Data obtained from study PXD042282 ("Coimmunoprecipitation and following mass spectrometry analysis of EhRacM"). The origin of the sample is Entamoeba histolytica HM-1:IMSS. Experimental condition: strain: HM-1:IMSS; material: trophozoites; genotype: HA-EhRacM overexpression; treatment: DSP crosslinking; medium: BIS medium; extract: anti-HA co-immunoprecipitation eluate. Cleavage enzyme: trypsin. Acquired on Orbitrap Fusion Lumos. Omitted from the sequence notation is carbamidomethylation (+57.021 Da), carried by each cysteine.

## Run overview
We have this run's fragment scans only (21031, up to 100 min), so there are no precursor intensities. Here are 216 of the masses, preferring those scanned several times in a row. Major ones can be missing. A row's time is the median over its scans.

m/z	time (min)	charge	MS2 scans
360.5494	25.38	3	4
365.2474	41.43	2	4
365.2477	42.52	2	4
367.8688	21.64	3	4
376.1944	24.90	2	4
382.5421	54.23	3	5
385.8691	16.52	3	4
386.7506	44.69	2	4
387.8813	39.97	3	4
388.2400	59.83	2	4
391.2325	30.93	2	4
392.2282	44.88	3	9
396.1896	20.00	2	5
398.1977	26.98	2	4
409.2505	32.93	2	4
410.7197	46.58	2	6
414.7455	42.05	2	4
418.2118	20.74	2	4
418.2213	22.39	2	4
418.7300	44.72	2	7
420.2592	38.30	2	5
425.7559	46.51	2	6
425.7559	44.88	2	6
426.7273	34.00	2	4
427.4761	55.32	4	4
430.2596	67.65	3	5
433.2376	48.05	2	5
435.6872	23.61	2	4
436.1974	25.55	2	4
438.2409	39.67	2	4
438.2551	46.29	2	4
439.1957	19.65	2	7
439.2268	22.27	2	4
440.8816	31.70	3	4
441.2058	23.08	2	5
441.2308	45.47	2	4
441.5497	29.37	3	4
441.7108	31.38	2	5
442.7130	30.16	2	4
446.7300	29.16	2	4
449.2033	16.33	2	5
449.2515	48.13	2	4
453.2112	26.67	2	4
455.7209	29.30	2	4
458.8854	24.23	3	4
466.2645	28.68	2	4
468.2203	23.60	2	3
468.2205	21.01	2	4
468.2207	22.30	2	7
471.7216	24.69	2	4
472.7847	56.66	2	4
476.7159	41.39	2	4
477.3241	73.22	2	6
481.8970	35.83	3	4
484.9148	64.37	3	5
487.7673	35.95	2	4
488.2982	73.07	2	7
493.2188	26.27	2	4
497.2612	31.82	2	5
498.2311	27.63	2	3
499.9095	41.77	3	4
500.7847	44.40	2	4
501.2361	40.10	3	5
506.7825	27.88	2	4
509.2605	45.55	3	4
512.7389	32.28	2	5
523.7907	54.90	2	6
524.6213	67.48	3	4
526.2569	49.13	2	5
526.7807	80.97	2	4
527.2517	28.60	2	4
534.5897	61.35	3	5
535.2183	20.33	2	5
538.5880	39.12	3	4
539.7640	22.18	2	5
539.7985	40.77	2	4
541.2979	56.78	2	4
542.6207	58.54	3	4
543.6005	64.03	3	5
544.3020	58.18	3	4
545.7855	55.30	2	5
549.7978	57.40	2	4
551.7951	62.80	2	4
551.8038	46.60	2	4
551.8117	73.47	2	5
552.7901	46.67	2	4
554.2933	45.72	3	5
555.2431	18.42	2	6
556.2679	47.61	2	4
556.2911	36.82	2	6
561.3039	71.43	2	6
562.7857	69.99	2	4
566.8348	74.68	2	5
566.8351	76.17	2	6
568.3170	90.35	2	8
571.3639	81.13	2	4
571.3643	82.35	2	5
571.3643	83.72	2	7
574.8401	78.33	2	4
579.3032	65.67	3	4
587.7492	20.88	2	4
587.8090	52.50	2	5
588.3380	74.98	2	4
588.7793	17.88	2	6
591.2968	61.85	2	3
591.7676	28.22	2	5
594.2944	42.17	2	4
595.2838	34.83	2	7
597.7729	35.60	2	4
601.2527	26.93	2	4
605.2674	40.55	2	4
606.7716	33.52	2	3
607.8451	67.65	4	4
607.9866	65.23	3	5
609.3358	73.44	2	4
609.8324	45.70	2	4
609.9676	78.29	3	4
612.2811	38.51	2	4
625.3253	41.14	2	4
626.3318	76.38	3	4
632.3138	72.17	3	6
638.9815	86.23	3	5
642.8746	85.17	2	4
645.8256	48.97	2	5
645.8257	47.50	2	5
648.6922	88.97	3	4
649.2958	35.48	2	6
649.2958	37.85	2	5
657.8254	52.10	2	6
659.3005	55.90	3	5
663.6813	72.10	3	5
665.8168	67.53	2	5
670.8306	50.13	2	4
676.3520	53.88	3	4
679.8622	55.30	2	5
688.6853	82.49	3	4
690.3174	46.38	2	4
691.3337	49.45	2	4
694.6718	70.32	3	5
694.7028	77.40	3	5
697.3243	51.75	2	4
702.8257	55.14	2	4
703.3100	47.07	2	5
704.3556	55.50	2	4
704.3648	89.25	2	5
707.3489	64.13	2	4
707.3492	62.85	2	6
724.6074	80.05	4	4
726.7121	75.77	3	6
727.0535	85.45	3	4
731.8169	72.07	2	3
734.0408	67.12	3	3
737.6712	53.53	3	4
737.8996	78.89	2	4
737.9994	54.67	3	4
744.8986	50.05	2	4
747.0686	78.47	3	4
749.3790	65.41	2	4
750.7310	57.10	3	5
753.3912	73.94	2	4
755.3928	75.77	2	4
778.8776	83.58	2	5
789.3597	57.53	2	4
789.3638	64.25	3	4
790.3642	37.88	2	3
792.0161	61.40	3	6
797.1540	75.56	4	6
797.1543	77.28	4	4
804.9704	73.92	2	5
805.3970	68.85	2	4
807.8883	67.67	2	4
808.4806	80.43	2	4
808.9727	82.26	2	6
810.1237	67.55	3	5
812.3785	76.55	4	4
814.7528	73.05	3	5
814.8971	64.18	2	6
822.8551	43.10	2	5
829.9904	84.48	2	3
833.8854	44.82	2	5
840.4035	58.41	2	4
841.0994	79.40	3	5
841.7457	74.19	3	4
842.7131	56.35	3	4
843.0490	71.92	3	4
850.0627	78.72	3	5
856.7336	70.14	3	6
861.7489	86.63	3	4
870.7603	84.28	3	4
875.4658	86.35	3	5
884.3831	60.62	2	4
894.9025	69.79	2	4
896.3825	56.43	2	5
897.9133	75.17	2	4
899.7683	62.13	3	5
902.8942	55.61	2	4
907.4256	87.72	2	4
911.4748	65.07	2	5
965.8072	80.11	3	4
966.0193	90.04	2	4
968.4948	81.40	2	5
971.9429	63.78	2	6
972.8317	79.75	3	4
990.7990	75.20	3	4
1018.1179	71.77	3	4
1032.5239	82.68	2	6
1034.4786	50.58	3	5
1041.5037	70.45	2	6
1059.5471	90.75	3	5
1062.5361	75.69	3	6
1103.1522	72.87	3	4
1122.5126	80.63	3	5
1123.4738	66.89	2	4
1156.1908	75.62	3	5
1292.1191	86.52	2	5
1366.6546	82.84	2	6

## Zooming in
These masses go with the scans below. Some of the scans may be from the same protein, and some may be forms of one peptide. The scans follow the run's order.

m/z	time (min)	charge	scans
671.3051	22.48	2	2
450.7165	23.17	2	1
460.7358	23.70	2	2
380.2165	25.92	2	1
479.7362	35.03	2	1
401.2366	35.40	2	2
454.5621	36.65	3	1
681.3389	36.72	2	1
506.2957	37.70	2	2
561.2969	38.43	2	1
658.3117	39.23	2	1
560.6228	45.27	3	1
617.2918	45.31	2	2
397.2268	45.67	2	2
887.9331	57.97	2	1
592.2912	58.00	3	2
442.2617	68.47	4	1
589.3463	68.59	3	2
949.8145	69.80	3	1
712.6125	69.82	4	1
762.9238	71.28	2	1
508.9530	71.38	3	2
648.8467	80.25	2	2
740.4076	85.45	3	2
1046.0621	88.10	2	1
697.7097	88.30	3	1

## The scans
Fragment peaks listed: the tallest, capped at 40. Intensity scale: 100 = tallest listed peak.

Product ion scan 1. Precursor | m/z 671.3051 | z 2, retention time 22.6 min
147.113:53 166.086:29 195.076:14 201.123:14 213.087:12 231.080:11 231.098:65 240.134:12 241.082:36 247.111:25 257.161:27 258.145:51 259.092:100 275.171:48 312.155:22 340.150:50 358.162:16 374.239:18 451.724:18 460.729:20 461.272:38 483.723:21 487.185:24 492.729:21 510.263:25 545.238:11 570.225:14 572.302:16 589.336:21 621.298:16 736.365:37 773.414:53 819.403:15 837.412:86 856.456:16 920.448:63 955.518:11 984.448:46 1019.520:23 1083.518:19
Proposed peptides: {"EEVM(+15.99)TM(+15.99)QSVQK": 0.99}
Source protein: Small ribosomal subunit protein uS5 (EHI_020280, C4M7U0)
Explained peaks:
147.113 53 y1
166.086 29 n/a
195.076 14 n/a
201.123 14 n/a
213.087 12 n/a
231.080 11 n/a
231.098 65 a2
240.134 12 n/a
241.082 36 b2-H2O
247.111 25 internal VM(+15.99)
257.161 27 y2-H2O
258.145 51 y2-NH3
259.092 100 b2
275.171 48 y2
312.155 22 n/a
340.150 50 b3-H2O
358.162 16 b3
374.239 18 y3
451.724 18 n/a
460.729 20 y8-CH4SO++
461.272 38 y4
483.723 21 y8-H2O++
487.185 24 b4-H2O
492.729 21 y8++
510.263 25 n/a
545.238 11 n/a
570.225 14 n/a
572.302 16 y5-NH3
589.336 21 y5
621.298 16 n/a
736.365 37 y6
773.414 53 y7-CH4SO
819.403 15 y7-H2O
837.412 86 y7
856.456 16 n/a
920.448 63 y8-CH4SO
955.518 11 n/a
984.448 46 y8
1019.520 23 y9-CH4SO
1083.518 19 y9

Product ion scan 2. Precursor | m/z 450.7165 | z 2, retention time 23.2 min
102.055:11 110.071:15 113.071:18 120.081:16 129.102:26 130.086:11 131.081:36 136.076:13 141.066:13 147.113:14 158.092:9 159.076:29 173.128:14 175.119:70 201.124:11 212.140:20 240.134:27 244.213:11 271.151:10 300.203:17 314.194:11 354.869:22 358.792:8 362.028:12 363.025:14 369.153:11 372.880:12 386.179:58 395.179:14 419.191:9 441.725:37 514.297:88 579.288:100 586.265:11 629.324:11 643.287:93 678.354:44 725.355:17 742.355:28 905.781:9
Proposed peptides: {"GTVGM(+15.99)TYR": 0.90}
Source protein: DNA-directed RNA polymerase subunit beta (EHI_022940, C4LUK7)
Explained peaks:
102.055 11 n/a
110.071 15 n/a
113.071 18 n/a
120.081 16 n/a
129.102 26 n/a
130.086 11 n/a
131.081 36 a2
136.076 13 immonium Y
141.066 13 b2-H2O
147.113 14 n/a
158.092 9 y1-NH3
159.076 29 b2
173.128 14 n/a
175.119 70 y1
201.124 11 n/a
212.140 20 n/a
240.134 27 b3-H2O
244.213 11 n/a
271.151 10 n/a
300.203 17 n/a
314.194 11 n/a
354.869 22 n/a
358.792 8 n/a
362.028 12 n/a
363.025 14 n/a
369.153 11 n/a
372.880 12 n/a
386.179 58 n/a
395.179 14 n/a
419.191 9 n/a
441.725 37 n/a
514.297 88 n/a
579.288 100 y5-CH4SO
586.265 11 y4
629.324 11 n/a
643.287 93 y5
678.354 44 y6-CH4SO
725.355 17 n/a
742.355 28 y6
905.781 9 n/a

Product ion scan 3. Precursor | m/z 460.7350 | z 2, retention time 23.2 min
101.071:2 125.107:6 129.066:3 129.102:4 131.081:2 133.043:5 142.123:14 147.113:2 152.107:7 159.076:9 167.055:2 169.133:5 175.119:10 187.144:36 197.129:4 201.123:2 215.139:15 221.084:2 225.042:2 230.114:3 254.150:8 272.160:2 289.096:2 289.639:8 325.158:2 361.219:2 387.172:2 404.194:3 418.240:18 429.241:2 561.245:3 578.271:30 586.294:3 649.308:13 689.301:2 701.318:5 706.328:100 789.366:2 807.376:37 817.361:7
Proposed peptides: {"LTGACGSVR": 0.99}
Source protein: Small ribosomal subunit protein uS5 (EHI_020280, C4M7U0)
Explained peaks:
101.071 2 internal GA-CO
125.107 6 n/a
129.066 3 internal GA
129.102 4 n/a
131.081 2 internal TG-CO
133.043 5 immonium C(cam)
142.123 14 n/a
147.113 2 n/a
152.107 7 n/a
159.076 9 internal TG
167.055 2 n/a
169.133 5 n/a
175.119 10 y1
187.144 36 a2
197.129 4 b2-H2O
201.123 2 n/a
215.139 15 b2
221.084 2 n/a
225.042 2 n/a
230.114 3 internal TGA
254.150 8 b3-H2O
272.160 2 b3
289.096 2 internal GAC
289.639 8 y5++
325.158 2 y6++
361.219 2 y3
387.172 2 n/a
404.194 3 y8++
418.240 18 y4
429.241 2 n/a
561.245 3 y5-NH3
578.271 30 y5
586.294 3 n/a
649.308 13 y6
689.301 2 y7-NH3
701.318 5 n/a
706.328 100 y7
789.366 2 y8-H2O
807.376 37 y8
817.361 7 n/a

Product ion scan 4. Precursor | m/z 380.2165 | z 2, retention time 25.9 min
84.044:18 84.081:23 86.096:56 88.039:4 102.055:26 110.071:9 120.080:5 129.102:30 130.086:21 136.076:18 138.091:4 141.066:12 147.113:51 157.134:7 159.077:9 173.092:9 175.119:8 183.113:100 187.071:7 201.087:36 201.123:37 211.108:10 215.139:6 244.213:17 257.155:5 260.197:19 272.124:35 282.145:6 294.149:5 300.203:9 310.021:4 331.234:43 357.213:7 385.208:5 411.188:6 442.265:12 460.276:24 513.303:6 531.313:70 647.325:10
Proposed peptides: {"EVAEAIK": 0.99}
Source protein: Small ribosomal subunit protein uS5 (EHI_020280, C4M7U0)
Explained peaks:
84.044 18 immonium E-H2O
84.081 23 immonium K-NH3
86.096 56 immonium L/I
88.039 4 n/a
102.055 26 a1
110.071 9 n/a
120.080 5 n/a
129.102 30 y1-H2O
130.086 21 y1-NH3
136.076 18 n/a
138.091 4 n/a
141.066 12 n/a
147.113 51 y1
157.134 7 n/a
159.077 9 n/a
173.092 9 internal AE-CO
175.119 8 n/a
183.113 100 n/a
187.071 7 n/a
201.087 36 internal AE
201.123 37 a2
211.108 10 b2-H2O
215.139 6 n/a
244.213 17 n/a
257.155 5 y5-H2O++
260.197 19 y2
272.124 35 internal AEA
282.145 6 b3-H2O
294.149 5 n/a
300.203 9 n/a
310.021 4 n/a
331.234 43 y3
357.213 7 n/a
385.208 5 internal AEAI
411.188 6 b4-H2O
442.265 12 y4-H2O
460.276 24 y4
513.303 6 y5-H2O
531.313 70 y5
647.325 10 n/a

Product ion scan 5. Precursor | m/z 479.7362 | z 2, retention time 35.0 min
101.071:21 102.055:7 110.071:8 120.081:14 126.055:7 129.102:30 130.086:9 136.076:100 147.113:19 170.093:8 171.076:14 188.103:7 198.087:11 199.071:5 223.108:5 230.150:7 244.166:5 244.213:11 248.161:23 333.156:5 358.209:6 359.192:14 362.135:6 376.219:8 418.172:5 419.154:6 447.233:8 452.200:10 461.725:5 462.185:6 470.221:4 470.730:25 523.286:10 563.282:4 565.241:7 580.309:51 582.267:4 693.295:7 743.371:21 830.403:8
Proposed peptides: {"QSYGFQTK": 0.99}
Source protein: Small ribosomal subunit protein uS5 (EHI_020280, C4M7U0)
Explained peaks:
101.071 21 a1
102.055 7 n/a
110.071 8 n/a
120.081 14 immonium F
126.055 7 n/a
129.102 30 y1-H2O
130.086 9 y1-NH3
136.076 100 immonium Y
147.113 19 y1
170.093 8 n/a
171.076 14 n/a
188.103 7 a2
198.087 11 b2-H2O
199.071 5 b2-NH3
223.108 5 n/a
230.150 7 y2-H2O
244.166 5 n/a
244.213 11 n/a
248.161 23 y2
333.156 5 internal GFQ
358.209 6 y3-H2O
359.192 14 y3-NH3
362.135 6 b3-NH3
376.219 8 y3
418.172 5 b4-H2O
419.154 6 b4-NH3
447.233 8 n/a
452.200 10 n/a
461.725 5 n/a
462.185 6 n/a
470.221 4 n/a
470.730 25 precursor-H2O++
523.286 10 y4
563.282 4 y5-NH3
565.241 7 b5-H2O
580.309 51 y5
582.267 4 n/a
693.295 7 b6-H2O
743.371 21 y6
830.403 8 y7

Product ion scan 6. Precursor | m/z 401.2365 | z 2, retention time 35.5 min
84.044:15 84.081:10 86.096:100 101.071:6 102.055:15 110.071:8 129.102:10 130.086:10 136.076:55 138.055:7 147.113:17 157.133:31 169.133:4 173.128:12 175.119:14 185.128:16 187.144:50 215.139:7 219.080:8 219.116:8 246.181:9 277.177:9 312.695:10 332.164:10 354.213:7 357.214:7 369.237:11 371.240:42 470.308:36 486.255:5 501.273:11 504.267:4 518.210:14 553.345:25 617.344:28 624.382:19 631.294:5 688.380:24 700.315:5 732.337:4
Proposed peptides: {"LAM(+15.99)VPVR": 0.99}
Source protein: Small ribosomal subunit protein uS5 (EHI_020280, C4M7U0)
Explained peaks:
84.044 15 n/a
84.081 10 n/a
86.096 100 immonium L/I
101.071 6 n/a
102.055 15 n/a
110.071 8 n/a
129.102 10 n/a
130.086 10 n/a
136.076 55 n/a
138.055 7 n/a
147.113 17 n/a
157.133 31 a2
169.133 4 n/a
173.128 12 n/a
175.119 14 y1
185.128 16 b2
187.144 50 n/a
215.139 7 n/a
219.080 8 internal AM(+15.99)
219.116 8 n/a
246.181 9 n/a
277.177 9 n/a
312.695 10 n/a
332.164 10 b3
354.213 7 y3-NH3
357.214 7 n/a
369.237 11 precursor-CH4SO++
371.240 42 y3
470.308 36 y4
486.255 5 n/a
501.273 11 n/a
504.267 4 n/a
518.210 14 n/a
553.345 25 y5-CH4SO
617.344 28 y5
624.382 19 y6-CH4SO
631.294 5 n/a
688.380 24 y6
700.315 5 n/a
732.337 4 n/a

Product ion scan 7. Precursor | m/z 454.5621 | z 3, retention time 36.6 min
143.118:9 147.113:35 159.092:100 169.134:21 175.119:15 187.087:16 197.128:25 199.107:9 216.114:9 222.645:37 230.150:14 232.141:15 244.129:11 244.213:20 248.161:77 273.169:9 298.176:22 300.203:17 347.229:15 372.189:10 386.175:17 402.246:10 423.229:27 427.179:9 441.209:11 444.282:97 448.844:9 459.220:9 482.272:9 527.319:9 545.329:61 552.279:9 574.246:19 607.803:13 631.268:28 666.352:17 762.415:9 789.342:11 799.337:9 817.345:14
Proposed peptides: {"KDGASDGWTPVTK": 0.99}
Source protein: Small ribosomal subunit protein uS5 (EHI_020280, C4M7U0)
Explained peaks:
143.118 9 n/a
147.113 35 y1
159.092 100 immonium W
169.134 21 internal PV-CO
175.119 15 n/a
187.087 16 n/a
197.128 25 internal PV
199.107 9 internal TP
216.114 9 n/a
222.645 37 y4++
230.150 14 y2-H2O
232.141 15 n/a
244.129 11 b2
244.213 20 n/a
248.161 77 y2
273.169 9 y5++
298.176 22 internal TPV
300.203 17 n/a
347.229 15 y3
372.189 10 b4
386.175 17 n/a
402.246 10 n/a
423.229 27 n/a
427.179 9 n/a
441.209 11 b5-H2O
444.282 97 y4
448.844 9 n/a
459.220 9 b5
482.272 9 n/a
527.319 9 y5-H2O
545.329 61 y5
552.279 9 n/a
574.246 19 b6
607.803 13 n/a
631.268 28 b7
666.352 17 n/a
762.415 9 n/a
789.342 11 n/a
799.337 9 b8-H2O
817.345 14 b8

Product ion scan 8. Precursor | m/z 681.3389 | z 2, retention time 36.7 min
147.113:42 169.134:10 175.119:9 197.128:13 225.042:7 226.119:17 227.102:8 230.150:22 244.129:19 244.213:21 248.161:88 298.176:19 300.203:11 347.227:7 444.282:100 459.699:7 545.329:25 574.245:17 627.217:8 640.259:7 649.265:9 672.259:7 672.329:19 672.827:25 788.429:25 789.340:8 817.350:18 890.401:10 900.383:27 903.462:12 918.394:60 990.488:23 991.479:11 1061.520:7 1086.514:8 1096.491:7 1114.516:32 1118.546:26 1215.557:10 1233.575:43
Same neutral mass as scan 7, in a different charge state and at about the same time. Recurring here: scan 7's b2, b6, b8, y1, y2, y3, y4 and y5.
Proposed peptides: {"KDGASDGWTPVTK": 0.99}
Source protein: Small ribosomal subunit protein uS5 (EHI_020280, C4M7U0)
Explained peaks:
147.113 42 y1
169.134 10 internal PV-CO
175.119 9 n/a
197.128 13 internal PV
225.042 7 n/a
226.119 17 b2-H2O
227.102 8 b2-NH3
230.150 22 y2-H2O
244.129 19 b2
244.213 21 n/a
248.161 88 y2
298.176 19 internal TPV
300.203 11 n/a
347.227 7 y3
444.282 100 y4
459.699 7 b9++
545.329 25 y5
574.245 17 b6
627.217 8 n/a
640.259 7 n/a
649.265 9 n/a
672.259 7 n/a
672.329 19 precursor-H2O++
672.827 25 precursor-NH3++
788.429 25 y7
789.340 8 n/a
817.350 18 b8
890.401 10 a9
900.383 27 b9-H2O
903.462 12 y8
918.394 60 b9
990.488 23 y9
991.479 11 n/a
1061.520 7 y10
1086.514 8 a11
1096.491 7 n/a
1114.516 32 b11
1118.546 26 y11
1215.557 10 b12
1233.575 43 y12

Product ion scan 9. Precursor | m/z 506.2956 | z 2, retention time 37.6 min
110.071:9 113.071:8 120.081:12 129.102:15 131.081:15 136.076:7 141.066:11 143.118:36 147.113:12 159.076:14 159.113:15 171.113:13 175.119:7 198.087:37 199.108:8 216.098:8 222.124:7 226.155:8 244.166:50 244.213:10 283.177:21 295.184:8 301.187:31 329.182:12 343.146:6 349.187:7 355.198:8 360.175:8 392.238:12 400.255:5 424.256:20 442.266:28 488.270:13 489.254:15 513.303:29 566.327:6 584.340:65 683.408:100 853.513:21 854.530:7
Proposed peptides: {"GTGIVAAPTPK": 0.99}
Source protein: Small ribosomal subunit protein uS5 (EHI_020280, C4M7U0)
Explained peaks:
110.071 9 n/a
113.071 8 n/a
120.081 12 n/a
129.102 15 y1-H2O
131.081 15 a2
136.076 7 n/a
141.066 11 b2-H2O
143.118 36 internal GI-CO
147.113 12 y1
159.076 14 b2
159.113 15 n/a
171.113 13 internal GI
175.119 7 n/a
198.087 37 b3-H2O
199.108 8 internal PT
216.098 8 b3
222.124 7 n/a
226.155 8 y2-H2O
244.166 50 y2
244.213 10 n/a
283.177 21 n/a
295.184 8 n/a
301.187 31 a4
329.182 12 b4
343.146 6 n/a
349.187 7 n/a
355.198 8 n/a
360.175 8 n/a
392.238 12 n/a
400.255 5 n/a
424.256 20 y4-H2O
442.266 28 y4
488.270 13 n/a
489.254 15 n/a
513.303 29 y5
566.327 6 y6-H2O
584.340 65 y6
683.408 100 y7
853.513 21 y9
854.530 7 n/a

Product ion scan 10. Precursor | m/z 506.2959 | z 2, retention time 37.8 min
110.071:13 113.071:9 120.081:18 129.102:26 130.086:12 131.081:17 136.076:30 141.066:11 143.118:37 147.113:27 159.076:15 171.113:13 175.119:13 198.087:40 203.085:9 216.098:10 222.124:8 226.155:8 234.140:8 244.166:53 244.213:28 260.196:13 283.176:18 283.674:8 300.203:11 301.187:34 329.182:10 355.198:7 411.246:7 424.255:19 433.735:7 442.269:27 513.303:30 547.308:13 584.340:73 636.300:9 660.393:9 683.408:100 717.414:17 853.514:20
The same precursor as scan 9 and at about the same time. Recurring here: that scan's b4, y1, y2, y4, y5, y6, y7 and y9.
Proposed peptides: {"GTGIVAAPTPK": 0.99}
Source protein: Small ribosomal subunit protein uS5 (EHI_020280, C4M7U0)
Explained peaks:
110.071 13 n/a
113.071 9 n/a
120.081 18 n/a
129.102 26 y1-H2O
130.086 12 y1-NH3
131.081 17 a2
136.076 30 n/a
141.066 11 b2-H2O
143.118 37 internal GI-CO
147.113 27 y1
159.076 15 b2
171.113 13 internal GI
175.119 13 n/a
198.087 40 b3-H2O
203.085 9 n/a
216.098 10 b3
222.124 8 n/a
226.155 8 y2-H2O
234.140 8 n/a
244.166 53 y2
244.213 28 n/a
260.196 13 n/a
283.176 18 n/a
283.674 8 n/a
300.203 11 n/a
301.187 34 a4
329.182 10 b4
355.198 7 n/a
411.246 7 n/a
424.255 19 y4-H2O
433.735 7 n/a
442.269 27 y4
513.303 30 y5
547.308 13 n/a
584.340 73 y6
636.300 9 n/a
660.393 9 n/a
683.408 100 y7
717.414 17 n/a
853.514 20 y9

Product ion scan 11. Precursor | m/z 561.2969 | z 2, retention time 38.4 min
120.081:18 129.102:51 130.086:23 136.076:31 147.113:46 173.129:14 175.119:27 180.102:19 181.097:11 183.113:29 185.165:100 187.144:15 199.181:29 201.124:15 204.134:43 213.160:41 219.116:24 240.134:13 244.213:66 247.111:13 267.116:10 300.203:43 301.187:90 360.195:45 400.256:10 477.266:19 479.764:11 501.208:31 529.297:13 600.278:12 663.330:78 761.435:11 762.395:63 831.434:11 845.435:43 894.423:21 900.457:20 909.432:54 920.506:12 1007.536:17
Proposed peptides: {"VIM(+15.99)VGESSVGK": 0.99}
Source protein: Rab family GTPase (EHI_164900, C4M1Y3)
Explained peaks:
120.081 18 n/a
129.102 51 y1-H2O
130.086 23 y1-NH3
136.076 31 n/a
147.113 46 y1
173.129 14 n/a
175.119 27 n/a
180.102 19 n/a
181.097 11 n/a
183.113 29 n/a
185.165 100 a2
187.144 15 n/a
199.181 29 n/a
201.124 15 n/a
204.134 43 y2
213.160 41 b2
219.116 24 internal M(+15.99)V-CO
240.134 13 n/a
244.213 66 n/a
247.111 13 internal M(+15.99)V
267.116 10 n/a
300.203 43 n/a
301.187 90 n/a
360.195 45 b3
400.256 10 n/a
477.266 19 y5
479.764 11 n/a
501.208 31 n/a
529.297 13 precursor-CH4SO++
600.278 12 n/a
663.330 78 y7
761.435 11 n/a
762.395 63 y8
831.434 11 n/a
845.435 43 y9-CH4SO
894.423 21 n/a
900.457 20 b9-H2O
909.432 54 y9
920.506 12 n/a
1007.536 17 n/a

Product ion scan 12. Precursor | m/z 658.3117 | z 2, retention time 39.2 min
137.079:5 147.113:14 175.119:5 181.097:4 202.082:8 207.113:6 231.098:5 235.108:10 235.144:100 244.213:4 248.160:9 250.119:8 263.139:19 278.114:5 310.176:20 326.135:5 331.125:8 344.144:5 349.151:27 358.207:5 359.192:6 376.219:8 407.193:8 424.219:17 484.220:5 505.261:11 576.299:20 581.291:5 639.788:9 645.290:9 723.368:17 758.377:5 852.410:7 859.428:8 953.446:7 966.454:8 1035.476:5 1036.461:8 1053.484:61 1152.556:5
Proposed peptides: {"YVSNEFAEQTK": 0.99}
Source protein: Rab family GTPase (EHI_164900, C4M1Y3)
Explained peaks:
137.079 5 n/a
147.113 14 y1
175.119 5 n/a
181.097 4 n/a
202.082 8 internal SN
207.113 6 n/a
231.098 5 n/a
235.108 10 n/a
235.144 100 a2
244.213 4 n/a
248.160 9 y2
250.119 8 n/a
263.139 19 b2
278.114 5 n/a
310.176 20 n/a
326.135 5 n/a
331.125 8 internal SNE
344.144 5 n/a
349.151 27 n/a
358.207 5 y3-H2O
359.192 6 y3-NH3
376.219 8 y3
407.193 8 n/a
424.219 17 n/a
484.220 5 n/a
505.261 11 y4
576.299 20 y5
581.291 5 n/a
639.788 9 n/a
645.290 9 n/a
723.368 17 y6
758.377 5 n/a
852.410 7 y7
859.428 8 n/a
953.446 7 n/a
966.454 8 y8
1035.476 5 y9-H2O
1036.461 8 y9-NH3
1053.484 61 y9
1152.556 5 y10

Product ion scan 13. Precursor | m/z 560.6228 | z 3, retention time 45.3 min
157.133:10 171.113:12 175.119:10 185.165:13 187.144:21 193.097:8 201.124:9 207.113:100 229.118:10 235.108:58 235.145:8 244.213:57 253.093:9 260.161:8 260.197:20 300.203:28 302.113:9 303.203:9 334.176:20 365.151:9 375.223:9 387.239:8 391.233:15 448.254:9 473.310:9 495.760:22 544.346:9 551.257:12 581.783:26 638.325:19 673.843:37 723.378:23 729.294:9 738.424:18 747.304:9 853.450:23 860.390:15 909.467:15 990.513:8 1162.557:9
Proposed peptides: {"AYVAIGDHN(+0.98)GHAGLGVK": 0.99}
Source protein: Small ribosomal subunit protein uS5 (EHI_020280, C4M7U0)
Explained peaks:
157.133 10 n/a
171.113 12 internal VA
175.119 10 n/a
185.165 13 n/a
187.144 21 n/a
193.097 8 n/a
201.124 9 n/a
207.113 100 a2
229.118 10 n/a
235.108 58 b2
235.145 8 n/a
244.213 57 n/a
253.093 9 internal DH
260.161 8 n/a
260.197 20 n/a
300.203 28 n/a
302.113 9 n/a
303.203 9 y3
334.176 20 b3
365.151 9 n/a
375.223 9 n/a
387.239 8 n/a
391.233 15 n/a
448.254 9 n/a
473.310 9 y5
495.760 22 y10++
544.346 9 y6
551.257 12 n/a
581.783 26 y12++
638.325 19 y13++
673.843 37 y14++
723.378 23 y15++
729.294 9 n/a
738.424 18 y8
747.304 9 n/a
853.450 23 y9
860.390 15 n/a
909.467 15 n/a
990.513 8 y10
1162.557 9 y12

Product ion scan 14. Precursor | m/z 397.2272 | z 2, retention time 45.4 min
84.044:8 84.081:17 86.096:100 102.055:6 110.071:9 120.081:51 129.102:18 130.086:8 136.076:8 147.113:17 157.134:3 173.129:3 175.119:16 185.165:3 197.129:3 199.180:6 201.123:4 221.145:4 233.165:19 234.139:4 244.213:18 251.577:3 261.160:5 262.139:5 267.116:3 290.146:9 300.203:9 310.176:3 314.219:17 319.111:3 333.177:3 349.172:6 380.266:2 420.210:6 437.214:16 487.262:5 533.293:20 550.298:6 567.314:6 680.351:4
Proposed peptides: {"LFLASDK": 0.99}
Source protein: DNA-directed RNA polymerase subunit beta (EHI_022940, C4LUK7)
Explained peaks:
84.044 8 n/a
84.081 17 immonium K-NH3
86.096 100 immonium L/I
102.055 6 n/a
110.071 9 n/a
120.081 51 immonium F
129.102 18 y1-H2O
130.086 8 y1-NH3
136.076 8 n/a
147.113 17 y1
157.134 3 n/a
173.129 3 n/a
175.119 16 n/a
185.165 3 n/a
197.129 3 n/a
199.180 6 n/a
201.123 4 n/a
221.145 4 n/a
233.165 19 a2
234.139 4 n/a
244.213 18 n/a
251.577 3 n/a
261.160 5 b2
262.139 5 y2
267.116 3 n/a
290.146 9 n/a
300.203 9 n/a
310.176 3 n/a
314.219 17 n/a
319.111 3 n/a
333.177 3 n/a
349.172 6 y3
380.266 2 n/a
420.210 6 y4
437.214 16 n/a
487.262 5 n/a
533.293 20 y5
550.298 6 n/a
567.314 6 n/a
680.351 4 y6

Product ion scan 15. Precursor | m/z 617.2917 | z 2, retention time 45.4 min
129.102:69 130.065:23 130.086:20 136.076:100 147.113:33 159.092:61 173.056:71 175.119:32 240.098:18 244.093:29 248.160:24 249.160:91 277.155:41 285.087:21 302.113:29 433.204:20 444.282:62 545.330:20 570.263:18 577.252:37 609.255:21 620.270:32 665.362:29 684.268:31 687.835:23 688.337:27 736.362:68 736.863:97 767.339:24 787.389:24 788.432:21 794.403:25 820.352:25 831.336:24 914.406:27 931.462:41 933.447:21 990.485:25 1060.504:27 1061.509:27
Relative to scan 8, this peptide measures about 128.09 Da lighter. Shared peaks include scan 8's y1, y2, y4, y5, y7 and y9.
Proposed peptides: {"DGASDGWTPVTK": 0.99}
Source protein: Small ribosomal subunit protein uS5 (EHI_020280, C4M7U0)
Explained peaks:
129.102 69 y1-H2O
130.065 23 n/a
130.086 20 y1-NH3
136.076 100 n/a
147.113 33 y1
159.092 61 immonium W
173.056 71 b2
175.119 32 n/a
240.098 18 n/a
244.093 29 b3
248.160 24 y2
249.160 91 n/a
277.155 41 n/a
285.087 21 n/a
302.113 29 n/a
433.204 20 n/a
444.282 62 y4
545.330 20 y5
570.263 18 n/a
577.252 37 n/a
609.255 21 n/a
620.270 32 n/a
665.362 29 n/a
684.268 31 n/a
687.835 23 n/a
688.337 27 n/a
736.362 68 n/a
736.863 97 n/a
767.339 24 n/a
787.389 24 n/a
788.432 21 y7
794.403 25 n/a
820.352 25 n/a
831.336 24 n/a
914.406 27 n/a
931.462 41 n/a
933.447 21 n/a
990.485 25 y9
1060.504 27 n/a
1061.509 27 n/a
Looks chimeric with: IYTPGEKEHETFLER, 3+, precursor 616.98. Ions: y1 175.119, b2 277.155, y5 665.362, y6 794.403, y7 931.462, y8 1060.504

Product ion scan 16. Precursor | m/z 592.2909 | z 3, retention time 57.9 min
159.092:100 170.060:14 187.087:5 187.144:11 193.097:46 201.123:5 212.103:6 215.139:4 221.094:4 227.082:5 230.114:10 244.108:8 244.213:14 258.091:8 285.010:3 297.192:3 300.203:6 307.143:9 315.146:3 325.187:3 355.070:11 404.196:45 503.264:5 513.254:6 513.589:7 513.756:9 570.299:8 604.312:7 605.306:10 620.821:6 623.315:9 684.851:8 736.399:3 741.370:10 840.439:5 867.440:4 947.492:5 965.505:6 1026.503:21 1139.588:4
Proposed peptides: {"GYWGATIGEVHTVPCK": 0.99}
Source protein: Small ribosomal subunit protein uS5 (EHI_020280, C4M7U0)
Explained peaks:
159.092 100 immonium W
170.060 14 n/a
187.087 5 n/a
187.144 11 internal TI-CO
193.097 46 a2
201.123 5 internal TV
212.103 6 internal GAT-H2O
215.139 4 internal TI
221.094 4 b2
227.082 5 n/a
230.114 10 internal GAT
244.108 8 internal WG
244.213 14 n/a
258.091 8 internal PC
285.010 3 n/a
297.192 3 n/a
300.203 6 n/a
307.143 9 y2
315.146 3 internal WGA
325.187 3 n/a
355.070 11 n/a
404.196 45 y3
503.264 5 y4
513.254 6 n/a
513.589 7 n/a
513.756 9 y9++
570.299 8 y10++
604.312 7 y5
605.306 10 n/a
620.821 6 y11++
623.315 9 n/a
684.851 8 y13++
736.399 3 n/a
741.370 10 y6
840.439 5 y7
867.440 4 n/a
947.492 5 n/a
965.505 6 n/a
1026.503 21 y9
1139.588 4 y10

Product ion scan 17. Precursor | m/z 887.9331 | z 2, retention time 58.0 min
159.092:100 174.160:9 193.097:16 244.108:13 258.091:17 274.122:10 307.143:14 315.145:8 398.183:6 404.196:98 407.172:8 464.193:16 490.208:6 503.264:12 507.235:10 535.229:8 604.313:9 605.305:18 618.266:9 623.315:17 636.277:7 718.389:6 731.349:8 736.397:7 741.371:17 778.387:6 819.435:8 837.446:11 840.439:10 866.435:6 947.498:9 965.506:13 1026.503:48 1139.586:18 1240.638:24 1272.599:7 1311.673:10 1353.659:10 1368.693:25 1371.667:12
The same neutral mass as scan 16, at another charge and at about the same time. The peaks in common include that scan's y2, y3, y4, y5, y6, y7, y9 and y10.
Proposed peptides: {"GYWGATIGEVHTVPCK": 0.99}
Source protein: Small ribosomal subunit protein uS5 (EHI_020280, C4M7U0)
Explained peaks:
159.092 100 immonium W
174.160 9 n/a
193.097 16 a2
244.108 13 internal WG
258.091 17 internal PC
274.122 10 n/a
307.143 14 y2
315.145 8 internal WGA
398.183 6 n/a
404.196 98 y3
407.172 8 b3
464.193 16 b4
490.208 6 n/a
503.264 12 y4
507.235 10 a5
535.229 8 b5
604.313 9 y5
605.305 18 n/a
618.266 9 b6-H2O
623.315 17 n/a
636.277 7 b6
718.389 6 n/a
731.349 8 b7-H2O
736.397 7 n/a
741.371 17 y6
778.387 6 n/a
819.435 8 n/a
837.446 11 n/a
840.439 10 y7
866.435 6 n/a
947.498 9 n/a
965.506 13 n/a
1026.503 48 y9
1139.586 18 y10
1240.638 24 y11
1272.599 7 b12
1311.673 10 y12
1353.659 10 b13-H2O
1368.693 25 y13
1371.667 12 b13

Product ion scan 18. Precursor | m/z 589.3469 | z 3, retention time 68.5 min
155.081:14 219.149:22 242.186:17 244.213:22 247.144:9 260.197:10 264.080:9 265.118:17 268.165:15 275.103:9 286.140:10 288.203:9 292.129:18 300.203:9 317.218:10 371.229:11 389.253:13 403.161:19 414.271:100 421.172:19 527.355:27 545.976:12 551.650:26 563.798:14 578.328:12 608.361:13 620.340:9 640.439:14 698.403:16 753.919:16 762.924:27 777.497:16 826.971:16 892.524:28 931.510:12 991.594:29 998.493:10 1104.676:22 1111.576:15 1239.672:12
Proposed peptides: {"IKEYQIVDHLLPGLK": 0.99}
Source protein: Small ribosomal subunit protein uS5 (EHI_020280, C4M7U0)
Explained peaks:
155.081 14 internal PG
219.149 22 n/a
242.186 17 b2
244.213 22 n/a
247.144 9 n/a
260.197 10 y2
264.080 9 n/a
265.118 17 n/a
268.165 15 internal LPG
275.103 9 n/a
286.140 10 n/a
288.203 9 n/a
292.129 18 internal YQ
300.203 9 n/a
317.218 10 y3
371.229 11 b3
389.253 13 y7++
403.161 19 internal EYQ-H2O
414.271 100 y4
421.172 19 internal EYQ
527.355 27 y5
545.976 12 n/a
551.650 26 y14+++
563.798 14 b9++
578.328 12 n/a
608.361 13 y11-NH3++
620.340 9 b10++
640.439 14 y6
698.403 16 y12++
753.919 16 b13++
762.924 27 y13++
777.497 16 y7
826.971 16 y14++
892.524 28 y8
931.510 12 n/a
991.594 29 y9
998.493 10 n/a
1104.676 22 y10
1111.576 15 n/a
1239.672 12 b10

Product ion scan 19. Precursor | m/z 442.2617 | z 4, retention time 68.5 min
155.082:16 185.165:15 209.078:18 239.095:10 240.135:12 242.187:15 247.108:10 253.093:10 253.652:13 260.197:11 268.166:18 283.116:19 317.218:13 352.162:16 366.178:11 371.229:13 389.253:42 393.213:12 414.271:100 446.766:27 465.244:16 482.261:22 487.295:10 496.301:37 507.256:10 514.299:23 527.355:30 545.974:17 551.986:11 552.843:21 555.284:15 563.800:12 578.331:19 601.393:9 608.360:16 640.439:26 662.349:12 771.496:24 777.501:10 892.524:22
The same neutral mass as scan 18, at another charge and at about the same time. Recurring here: scan 18's y2, y3, y4, y5, y6, y7, y7++ and y8.
Proposed peptides: {"IKEYQIVDHLLPGLK": 0.99}
Source protein: Small ribosomal subunit protein uS5 (EHI_020280, C4M7U0)
Explained peaks:
155.082 16 internal PG
185.165 15 n/a
209.078 18 n/a
239.095 10 n/a
240.135 12 n/a
242.187 15 b2
247.108 10 n/a
253.093 10 internal DH
253.652 13 n/a
260.197 11 y2
268.166 18 internal LPG
283.116 19 n/a
317.218 13 y3
352.162 16 internal VDH
366.178 11 internal DHL
371.229 13 b3
389.253 42 y7++
393.213 12 n/a
414.271 100 y4
446.766 27 y8++
465.244 16 internal IVDH
482.261 22 n/a
487.295 10 y9-H2O++
496.301 37 y9++
507.256 10 n/a
514.299 23 n/a
527.355 30 y5
545.974 17 n/a
551.986 11 n/a
552.843 21 y10++
555.284 15 b9-NH3++
563.800 12 b9++
578.331 19 n/a
601.393 9 n/a
608.360 16 y11-NH3++
640.439 26 y6
662.349 12 b5
771.496 24 n/a
777.501 10 y7
892.524 22 y8

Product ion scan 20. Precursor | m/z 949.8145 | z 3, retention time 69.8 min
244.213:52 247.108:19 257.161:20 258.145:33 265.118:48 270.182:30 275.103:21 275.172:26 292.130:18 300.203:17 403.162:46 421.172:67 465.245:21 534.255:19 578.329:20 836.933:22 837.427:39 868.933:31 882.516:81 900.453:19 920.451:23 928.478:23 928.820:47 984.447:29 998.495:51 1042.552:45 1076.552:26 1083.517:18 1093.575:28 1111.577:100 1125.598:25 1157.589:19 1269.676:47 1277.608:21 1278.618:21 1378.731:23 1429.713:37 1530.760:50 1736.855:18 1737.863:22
Against scan 1, the neutral mass is about 1505.83 Da heavier. The peaks in common include scan 1's y2, y8 and y9.
Proposed peptides: {"EYQIVDHLLPGLKEEVM(+15.99)TM(+15.99)QSVQK": 0.90}
Source protein: Small ribosomal subunit protein uS5 (EHI_020280, C4M7U0)
Explained peaks:
244.213 52 n/a
247.108 19 n/a
257.161 20 y2-H2O
258.145 33 y2-NH3
265.118 48 a2
270.182 30 n/a
275.103 21 b2-H2O
275.172 26 y2
292.130 18 internal YQ
300.203 17 n/a
403.162 46 b3-H2O
421.172 67 b3
465.245 21 internal IVDH
534.255 19 b4
578.329 20 n/a
836.933 22 y15-CH4SO++
837.427 39 n/a
868.933 31 y15++
882.516 81 n/a
900.453 19 n/a
920.451 23 y8-CH4SO
928.478 23 precursor-CH4SO+++
928.820 47 n/a
984.447 29 y8
998.495 51 b8
1042.552 45 n/a
1076.552 26 n/a
1083.517 18 y9
1093.575 28 b9-H2O
1111.577 100 b9
1125.598 25 y20-CH4SO++
1157.589 19 y20++
1269.676 47 n/a
1277.608 21 y11-CH4SO
1278.618 21 b22-NH3++
1378.731 23 b12
1429.713 37 n/a
1530.760 50 n/a
1736.855 18 y15
1737.863 22 y15 isotope

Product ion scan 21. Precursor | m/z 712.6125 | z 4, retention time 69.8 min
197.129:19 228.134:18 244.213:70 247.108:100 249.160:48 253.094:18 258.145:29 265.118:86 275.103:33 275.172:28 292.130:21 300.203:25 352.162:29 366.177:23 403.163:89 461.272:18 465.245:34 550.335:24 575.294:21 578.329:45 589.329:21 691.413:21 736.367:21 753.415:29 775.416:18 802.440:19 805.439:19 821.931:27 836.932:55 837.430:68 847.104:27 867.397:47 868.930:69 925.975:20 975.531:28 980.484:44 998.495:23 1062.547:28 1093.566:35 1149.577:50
Same neutral mass as scan 20, in a different charge state and at about the same time. Recurring here: scan 20's b8, y2 and y15++.
Proposed peptides: {"EYQIVDHLLPGLKEEVM(+15.99)TM(+15.99)QSVQK": 0.90}
Source protein: Small ribosomal subunit protein uS5 (EHI_020280, C4M7U0)
Explained peaks:
197.129 19 n/a
228.134 18 n/a
244.213 70 n/a
247.108 100 n/a
249.160 48 n/a
253.094 18 n/a
258.145 29 y2-NH3
265.118 86 a2
275.103 33 b2-H2O
275.172 28 y2
292.130 21 n/a
300.203 25 n/a
352.162 29 internal VDH
366.177 23 internal DHL
403.163 89 b3-H2O
461.272 18 y4
465.245 34 internal IVDH
550.335 24 n/a
575.294 21 n/a
578.329 45 n/a
589.329 21 y5
691.413 21 n/a
736.367 21 y6
753.415 29 n/a
775.416 18 n/a
802.440 19 n/a
805.439 19 n/a
821.931 27 n/a
836.932 55 y15-CH4SO++
837.430 68 y15-CH4SO++ isotope
847.104 27 n/a
867.397 47 b7-H2O
868.930 69 y15++
925.975 20 n/a
975.531 28 n/a
980.484 44 b8-H2O
998.495 23 b8
1062.547 28 n/a
1093.566 35 b9-H2O
1149.577 50 n/a

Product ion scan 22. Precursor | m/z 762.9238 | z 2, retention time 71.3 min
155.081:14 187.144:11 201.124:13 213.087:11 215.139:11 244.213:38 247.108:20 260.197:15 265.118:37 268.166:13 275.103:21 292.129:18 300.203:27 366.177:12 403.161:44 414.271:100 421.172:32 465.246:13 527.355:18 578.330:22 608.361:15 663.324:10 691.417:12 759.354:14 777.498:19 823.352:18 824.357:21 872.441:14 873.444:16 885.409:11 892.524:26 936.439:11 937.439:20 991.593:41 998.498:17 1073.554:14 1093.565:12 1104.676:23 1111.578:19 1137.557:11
Compared with scan 19, this peptide measures about 241.18 Da lighter. Shared peaks include that scan's y2, y4, y5, y7 and y8. Shifted by that mass: that scan's b5 to 421.172 (b3 here).
Proposed peptides: {"EYQIVDHLLPGLK": 0.99}
Source protein: Small ribosomal subunit protein uS5 (EHI_020280, C4M7U0)
Explained peaks:
155.081 14 internal PG
187.144 11 n/a
201.124 13 n/a
213.087 11 n/a
215.139 11 n/a
244.213 38 n/a
247.108 20 n/a
260.197 15 y2
265.118 37 a2
268.166 13 internal LPG
275.103 21 b2-H2O
292.129 18 internal YQ
300.203 27 n/a
366.177 12 internal DHL
403.161 44 b3-H2O
414.271 100 y4
421.172 32 b3
465.246 13 internal IVDH
527.355 18 y5
578.330 22 n/a
608.361 15 y11-NH3++
663.324 10 n/a
691.417 12 n/a
759.354 14 n/a
777.498 19 y7
823.352 18 n/a
824.357 21 n/a
872.441 14 n/a
873.444 16 n/a
885.409 11 b7
892.524 26 y8
936.439 11 n/a
937.439 20 n/a
991.593 41 y9
998.498 17 b8
1073.554 14 n/a
1093.565 12 b9-H2O
1104.676 23 y10
1111.578 19 b9
1137.557 11 n/a

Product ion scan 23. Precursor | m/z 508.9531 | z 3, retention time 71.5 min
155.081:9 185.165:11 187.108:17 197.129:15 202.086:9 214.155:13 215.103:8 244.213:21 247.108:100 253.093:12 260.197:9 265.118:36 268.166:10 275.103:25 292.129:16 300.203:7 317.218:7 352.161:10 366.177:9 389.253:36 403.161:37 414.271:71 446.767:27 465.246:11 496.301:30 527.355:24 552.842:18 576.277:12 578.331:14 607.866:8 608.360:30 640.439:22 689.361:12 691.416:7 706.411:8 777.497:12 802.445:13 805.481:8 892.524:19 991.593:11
The same neutral mass as scan 22, at another charge and at about the same time. Shared peaks include scan 22's y2, y4, y5, y7, y8 and y9.
Proposed peptides: {"EYQIVDHLLPGLK": 0.99}
Source protein: Small ribosomal subunit protein uS5 (EHI_020280, C4M7U0)
Explained peaks:
155.081 9 internal PG
185.165 11 n/a
187.108 17 internal VD-CO
197.129 15 n/a
202.086 9 n/a
214.155 13 n/a
215.103 8 internal VD
244.213 21 n/a
247.108 100 n/a
253.093 12 internal DH
260.197 9 y2
265.118 36 a2
268.166 10 internal LPG
275.103 25 b2-H2O
292.129 16 internal YQ
300.203 7 n/a
317.218 7 y3
352.161 10 internal VDH
366.177 9 internal DHL
389.253 36 y7++
403.161 37 b3-H2O
414.271 71 y4
446.767 27 y8++
465.246 11 internal IVDH
496.301 30 y9++
527.355 24 y5
552.842 18 y10++
576.277 12 n/a
578.331 14 n/a
607.866 8 y11-H2O++
608.360 30 y11-NH3++
640.439 22 y6
689.361 12 n/a
691.416 7 n/a
706.411 8 n/a
777.497 12 y7
802.445 13 n/a
805.481 8 n/a
892.524 19 y8
991.593 11 y9

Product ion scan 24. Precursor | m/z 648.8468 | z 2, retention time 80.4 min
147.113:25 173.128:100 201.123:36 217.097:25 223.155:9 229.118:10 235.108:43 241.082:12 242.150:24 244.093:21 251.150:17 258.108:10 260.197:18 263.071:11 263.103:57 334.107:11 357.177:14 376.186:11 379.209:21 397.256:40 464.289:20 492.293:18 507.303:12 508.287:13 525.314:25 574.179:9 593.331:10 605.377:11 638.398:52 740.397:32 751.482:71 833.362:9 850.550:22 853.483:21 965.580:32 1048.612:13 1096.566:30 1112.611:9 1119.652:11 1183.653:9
Proposed peptides: {"SIDQIFEFGIK": 0.99}
Source protein: Small ribosomal subunit protein uS5 (EHI_020280, C4M7U0)
Explained peaks:
147.113 25 y1
173.128 100 a2
201.123 36 b2
217.097 25 n/a
223.155 9 n/a
229.118 10 n/a
235.108 43 n/a
241.082 12 n/a
242.150 24 n/a
244.093 21 n/a
251.150 17 n/a
258.108 10 n/a
260.197 18 y2
263.071 11 n/a
263.103 57 n/a
334.107 11 n/a
357.177 14 internal IDQ
376.186 11 n/a
379.209 21 n/a
397.256 40 n/a
464.289 20 y4
492.293 18 n/a
507.303 12 n/a
508.287 13 n/a
525.314 25 n/a
574.179 9 n/a
593.331 10 y5
605.377 11 n/a
638.398 52 n/a
740.397 32 y6
751.482 71 n/a
833.362 9 n/a
850.550 22 n/a
853.483 21 y7
965.580 32 n/a
1048.612 13 n/a
1096.566 30 y9
1112.611 9 n/a
1119.652 11 n/a
1183.653 9 n/a

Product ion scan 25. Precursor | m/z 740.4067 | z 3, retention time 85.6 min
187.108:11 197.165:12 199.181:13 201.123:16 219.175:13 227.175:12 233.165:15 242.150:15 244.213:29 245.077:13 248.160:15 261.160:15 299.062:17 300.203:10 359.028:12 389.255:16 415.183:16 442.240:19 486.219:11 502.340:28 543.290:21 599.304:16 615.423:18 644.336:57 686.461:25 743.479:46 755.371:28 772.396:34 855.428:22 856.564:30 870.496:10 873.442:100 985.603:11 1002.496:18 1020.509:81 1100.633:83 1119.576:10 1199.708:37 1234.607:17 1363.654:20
Proposed peptides: {"KFLILAGIEDVFTQTTGHTK": 0.99}
Source protein: Small ribosomal subunit protein uS5 (EHI_020280, C4M7U0)
Explained peaks:
187.108 11 n/a
197.165 12 n/a
199.181 13 internal LI-CO
201.123 16 n/a
219.175 13 n/a
227.175 12 internal LI
233.165 15 internal FL-CO
242.150 15 internal LAG
244.213 29 n/a
245.077 13 internal ED
248.160 15 y2
261.160 15 internal FL
299.062 17 n/a
300.203 10 n/a
359.028 12 n/a
389.255 16 b3
415.183 16 internal GIED
442.240 19 y4
486.219 11 n/a
502.340 28 b4
543.290 21 y5
599.304 16 n/a
615.423 18 b5
644.336 57 y6
686.461 25 b6
743.479 46 b7
755.371 28 y7-NH3
772.396 34 y7
855.428 22 y8-H2O
856.564 30 b8
870.496 10 n/a
873.442 100 y8
985.603 11 b9
1002.496 18 y9-H2O
1020.509 81 y9
1100.633 83 b10
1119.576 10 y10
1199.708 37 b11
1234.607 17 y11
1363.654 20 y12

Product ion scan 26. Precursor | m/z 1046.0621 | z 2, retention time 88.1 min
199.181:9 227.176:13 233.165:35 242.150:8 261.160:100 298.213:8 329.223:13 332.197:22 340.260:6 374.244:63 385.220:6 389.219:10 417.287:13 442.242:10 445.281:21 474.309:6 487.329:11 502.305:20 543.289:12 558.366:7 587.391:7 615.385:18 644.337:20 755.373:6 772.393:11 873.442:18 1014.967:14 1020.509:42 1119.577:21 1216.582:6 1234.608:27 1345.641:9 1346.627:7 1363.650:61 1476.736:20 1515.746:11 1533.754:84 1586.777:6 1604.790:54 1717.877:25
Relative to scan 25, the neutral mass is about 128.09 Da lighter. Shared peaks include that scan's y5, y6, y7, y8, y9, y10, y11 and y12. Moved by the same mass: that scan's b3 to 261.160 (b2 here), b4 to 374.244 (b3 here), b5 to 487.329 (b4 here), b6 to 558.366 (b5 here), b7 to 615.385 (b6 here).
Proposed peptides: {"FLILAGIEDVFTQTTGHTK": 0.99}
Source protein: Small ribosomal subunit protein uS5 (EHI_020280, C4M7U0)
Explained peaks:
199.181 9 internal LI-CO
227.176 13 internal LI
233.165 35 a2
242.150 8 internal LAG
261.160 100 b2
298.213 8 internal ILA
329.223 13 n/a
332.197 22 n/a
340.260 6 internal LIL
374.244 63 b3
385.220 6 y3
389.219 10 n/a
417.287 13 n/a
442.242 10 y4
445.281 21 n/a
474.309 6 n/a
487.329 11 b4
502.305 20 n/a
543.289 12 y5
558.366 7 b5
587.391 7 a6
615.385 18 b6
644.337 20 y6
755.373 6 y7-NH3
772.393 11 y7
873.442 18 y8
1014.967 14 n/a
1020.509 42 y9
1119.577 21 y10
1216.582 6 n/a
1234.608 27 y11
1345.641 9 y12-H2O
1346.627 7 y12-NH3
1363.650 61 y12
1476.736 20 y13
1515.746 11 y14-H2O
1533.754 84 y14
1586.777 6 y15-H2O
1604.790 54 y15
1717.877 25 y16

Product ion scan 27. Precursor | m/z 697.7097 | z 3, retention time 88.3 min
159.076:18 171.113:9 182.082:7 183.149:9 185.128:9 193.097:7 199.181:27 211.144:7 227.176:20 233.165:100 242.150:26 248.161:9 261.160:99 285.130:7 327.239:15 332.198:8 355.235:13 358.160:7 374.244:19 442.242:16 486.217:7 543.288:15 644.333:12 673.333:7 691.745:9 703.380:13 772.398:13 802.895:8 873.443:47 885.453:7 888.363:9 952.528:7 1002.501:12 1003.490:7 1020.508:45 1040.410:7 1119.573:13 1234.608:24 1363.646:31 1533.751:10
The same neutral mass as scan 26, at another charge and at about the same time. Recurring here: scan 26's y6, y7, y8, y9, y10, y11, y12 and y14.
Proposed peptides: {"FLILAGIEDVFTQTTGHTK": 0.99}
Source protein: Small ribosomal subunit protein uS5 (EHI_020280, C4M7U0)
Explained peaks:
159.076 18 internal TG
171.113 9 internal GI
182.082 7 n/a
183.149 9 n/a
185.128 9 internal LA
193.097 7 n/a
199.181 27 internal LI-CO
211.144 7 n/a
227.176 20 internal LI
233.165 100 a2
242.150 26 internal LAG
248.161 9 y2
261.160 99 b2
285.130 7 n/a
327.239 15 n/a
332.198 8 n/a
355.235 13 internal ILAG
358.160 7 internal IED
374.244 19 b3
442.242 16 y4
486.217 7 n/a
543.288 15 y5
644.333 12 y6
673.333 7 n/a
691.745 9 n/a
703.380 13 n/a
772.398 13 y7
802.895 8 y15++
873.443 47 y8
885.453 7 n/a
888.363 9 n/a
952.528 7 n/a
1002.501 12 y9-H2O
1003.490 7 y9-NH3
1020.508 45 y9
1040.410 7 n/a
1119.573 13 y10
1234.608 24 y11
1363.646 31 y12
1533.751 10 y14

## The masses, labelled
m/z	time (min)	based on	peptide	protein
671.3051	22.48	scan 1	EEVM(+15.99)TM(+15.99)QSVQK	Small ribosomal subunit protein uS5 (C4M7U0)
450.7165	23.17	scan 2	GTVGM(+15.99)TYR	DNA-directed RNA polymerase subunit beta (C4LUK7)
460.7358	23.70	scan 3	LTGACGSVR	Small ribosomal subunit protein uS5 (C4M7U0)
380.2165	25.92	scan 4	EVAEAIK	Small ribosomal subunit protein uS5 (C4M7U0)
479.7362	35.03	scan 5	QSYGFQTK	Small ribosomal subunit protein uS5 (C4M7U0)
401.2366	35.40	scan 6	LAM(+15.99)VPVR	Small ribosomal subunit protein uS5 (C4M7U0)
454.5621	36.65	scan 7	KDGASDGWTPVTK	Small ribosomal subunit protein uS5 (C4M7U0)
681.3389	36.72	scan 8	KDGASDGWTPVTK	Small ribosomal subunit protein uS5 (C4M7U0)
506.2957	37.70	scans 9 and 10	GTGIVAAPTPK	Small ribosomal subunit protein uS5 (C4M7U0)
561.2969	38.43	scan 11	VIM(+15.99)VGESSVGK	Rab family GTPase (C4M1Y3)
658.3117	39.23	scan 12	YVSNEFAEQTK	Rab family GTPase (C4M1Y3)
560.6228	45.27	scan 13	AYVAIGDHN(+0.98)GHAGLGVK	Small ribosomal subunit protein uS5 (C4M7U0)
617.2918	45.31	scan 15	DGASDGWTPVTK	Small ribosomal subunit protein uS5 (C4M7U0)
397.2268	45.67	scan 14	LFLASDK	DNA-directed RNA polymerase subunit beta (C4LUK7)
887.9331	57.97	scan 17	GYWGATIGEVHTVPCK	Small ribosomal subunit protein uS5 (C4M7U0)
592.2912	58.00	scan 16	GYWGATIGEVHTVPCK	Small ribosomal subunit protein uS5 (C4M7U0)
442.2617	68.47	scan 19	IKEYQIVDHLLPGLK	Small ribosomal subunit protein uS5 (C4M7U0)
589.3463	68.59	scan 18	IKEYQIVDHLLPGLK	Small ribosomal subunit protein uS5 (C4M7U0)
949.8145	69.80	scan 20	EYQIVDHLLPGLKEEVM(+15.99)TM(+15.99)QSVQK	Small ribosomal subunit protein uS5 (C4M7U0)
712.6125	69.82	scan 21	EYQIVDHLLPGLKEEVM(+15.99)TM(+15.99)QSVQK	Small ribosomal subunit protein uS5 (C4M7U0)
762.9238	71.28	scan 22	EYQIVDHLLPGLK	Small ribosomal subunit protein uS5 (C4M7U0)
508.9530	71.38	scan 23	EYQIVDHLLPGLK	Small ribosomal subunit protein uS5 (C4M7U0)
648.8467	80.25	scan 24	SIDQIFEFGIK	Small ribosomal subunit protein uS5 (C4M7U0)
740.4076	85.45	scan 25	KFLILAGIEDVFTQTTGHTK	Small ribosomal subunit protein uS5 (C4M7U0)
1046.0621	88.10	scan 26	FLILAGIEDVFTQTTGHTK	Small ribosomal subunit protein uS5 (C4M7U0)
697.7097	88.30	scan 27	FLILAGIEDVFTQTTGHTK	Small ribosomal subunit protein uS5 (C4M7U0)

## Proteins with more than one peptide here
- Scans 1, 3, 4, 5, 6, 7, 8, 9, 10, 13, 15, 16, 17, 18, 19, 20, 21, 22, 23, 24, 25, 26 and 27: 16 peptides of Small ribosomal subunit protein uS5 (EHI_020280, C4M7U0). These scans cover residues 30-42, 54-90, 102-118, 122-128, 136-142, 144-168, 177-207 and 222-229 of its 255 residues.
- Scans 2 and 14: 2 peptides of DNA-directed RNA polymerase subunit beta (EHI_022940, C4LUK7). These scans cover residues 938-945 and 1102-1108 of its 1170 residues.
- Scans 11 and 12: 2 peptides of Rab family GTPase (EHI_164900, C4M1Y3). These scans cover residues 80-90 and 97-107 of its 264 residues.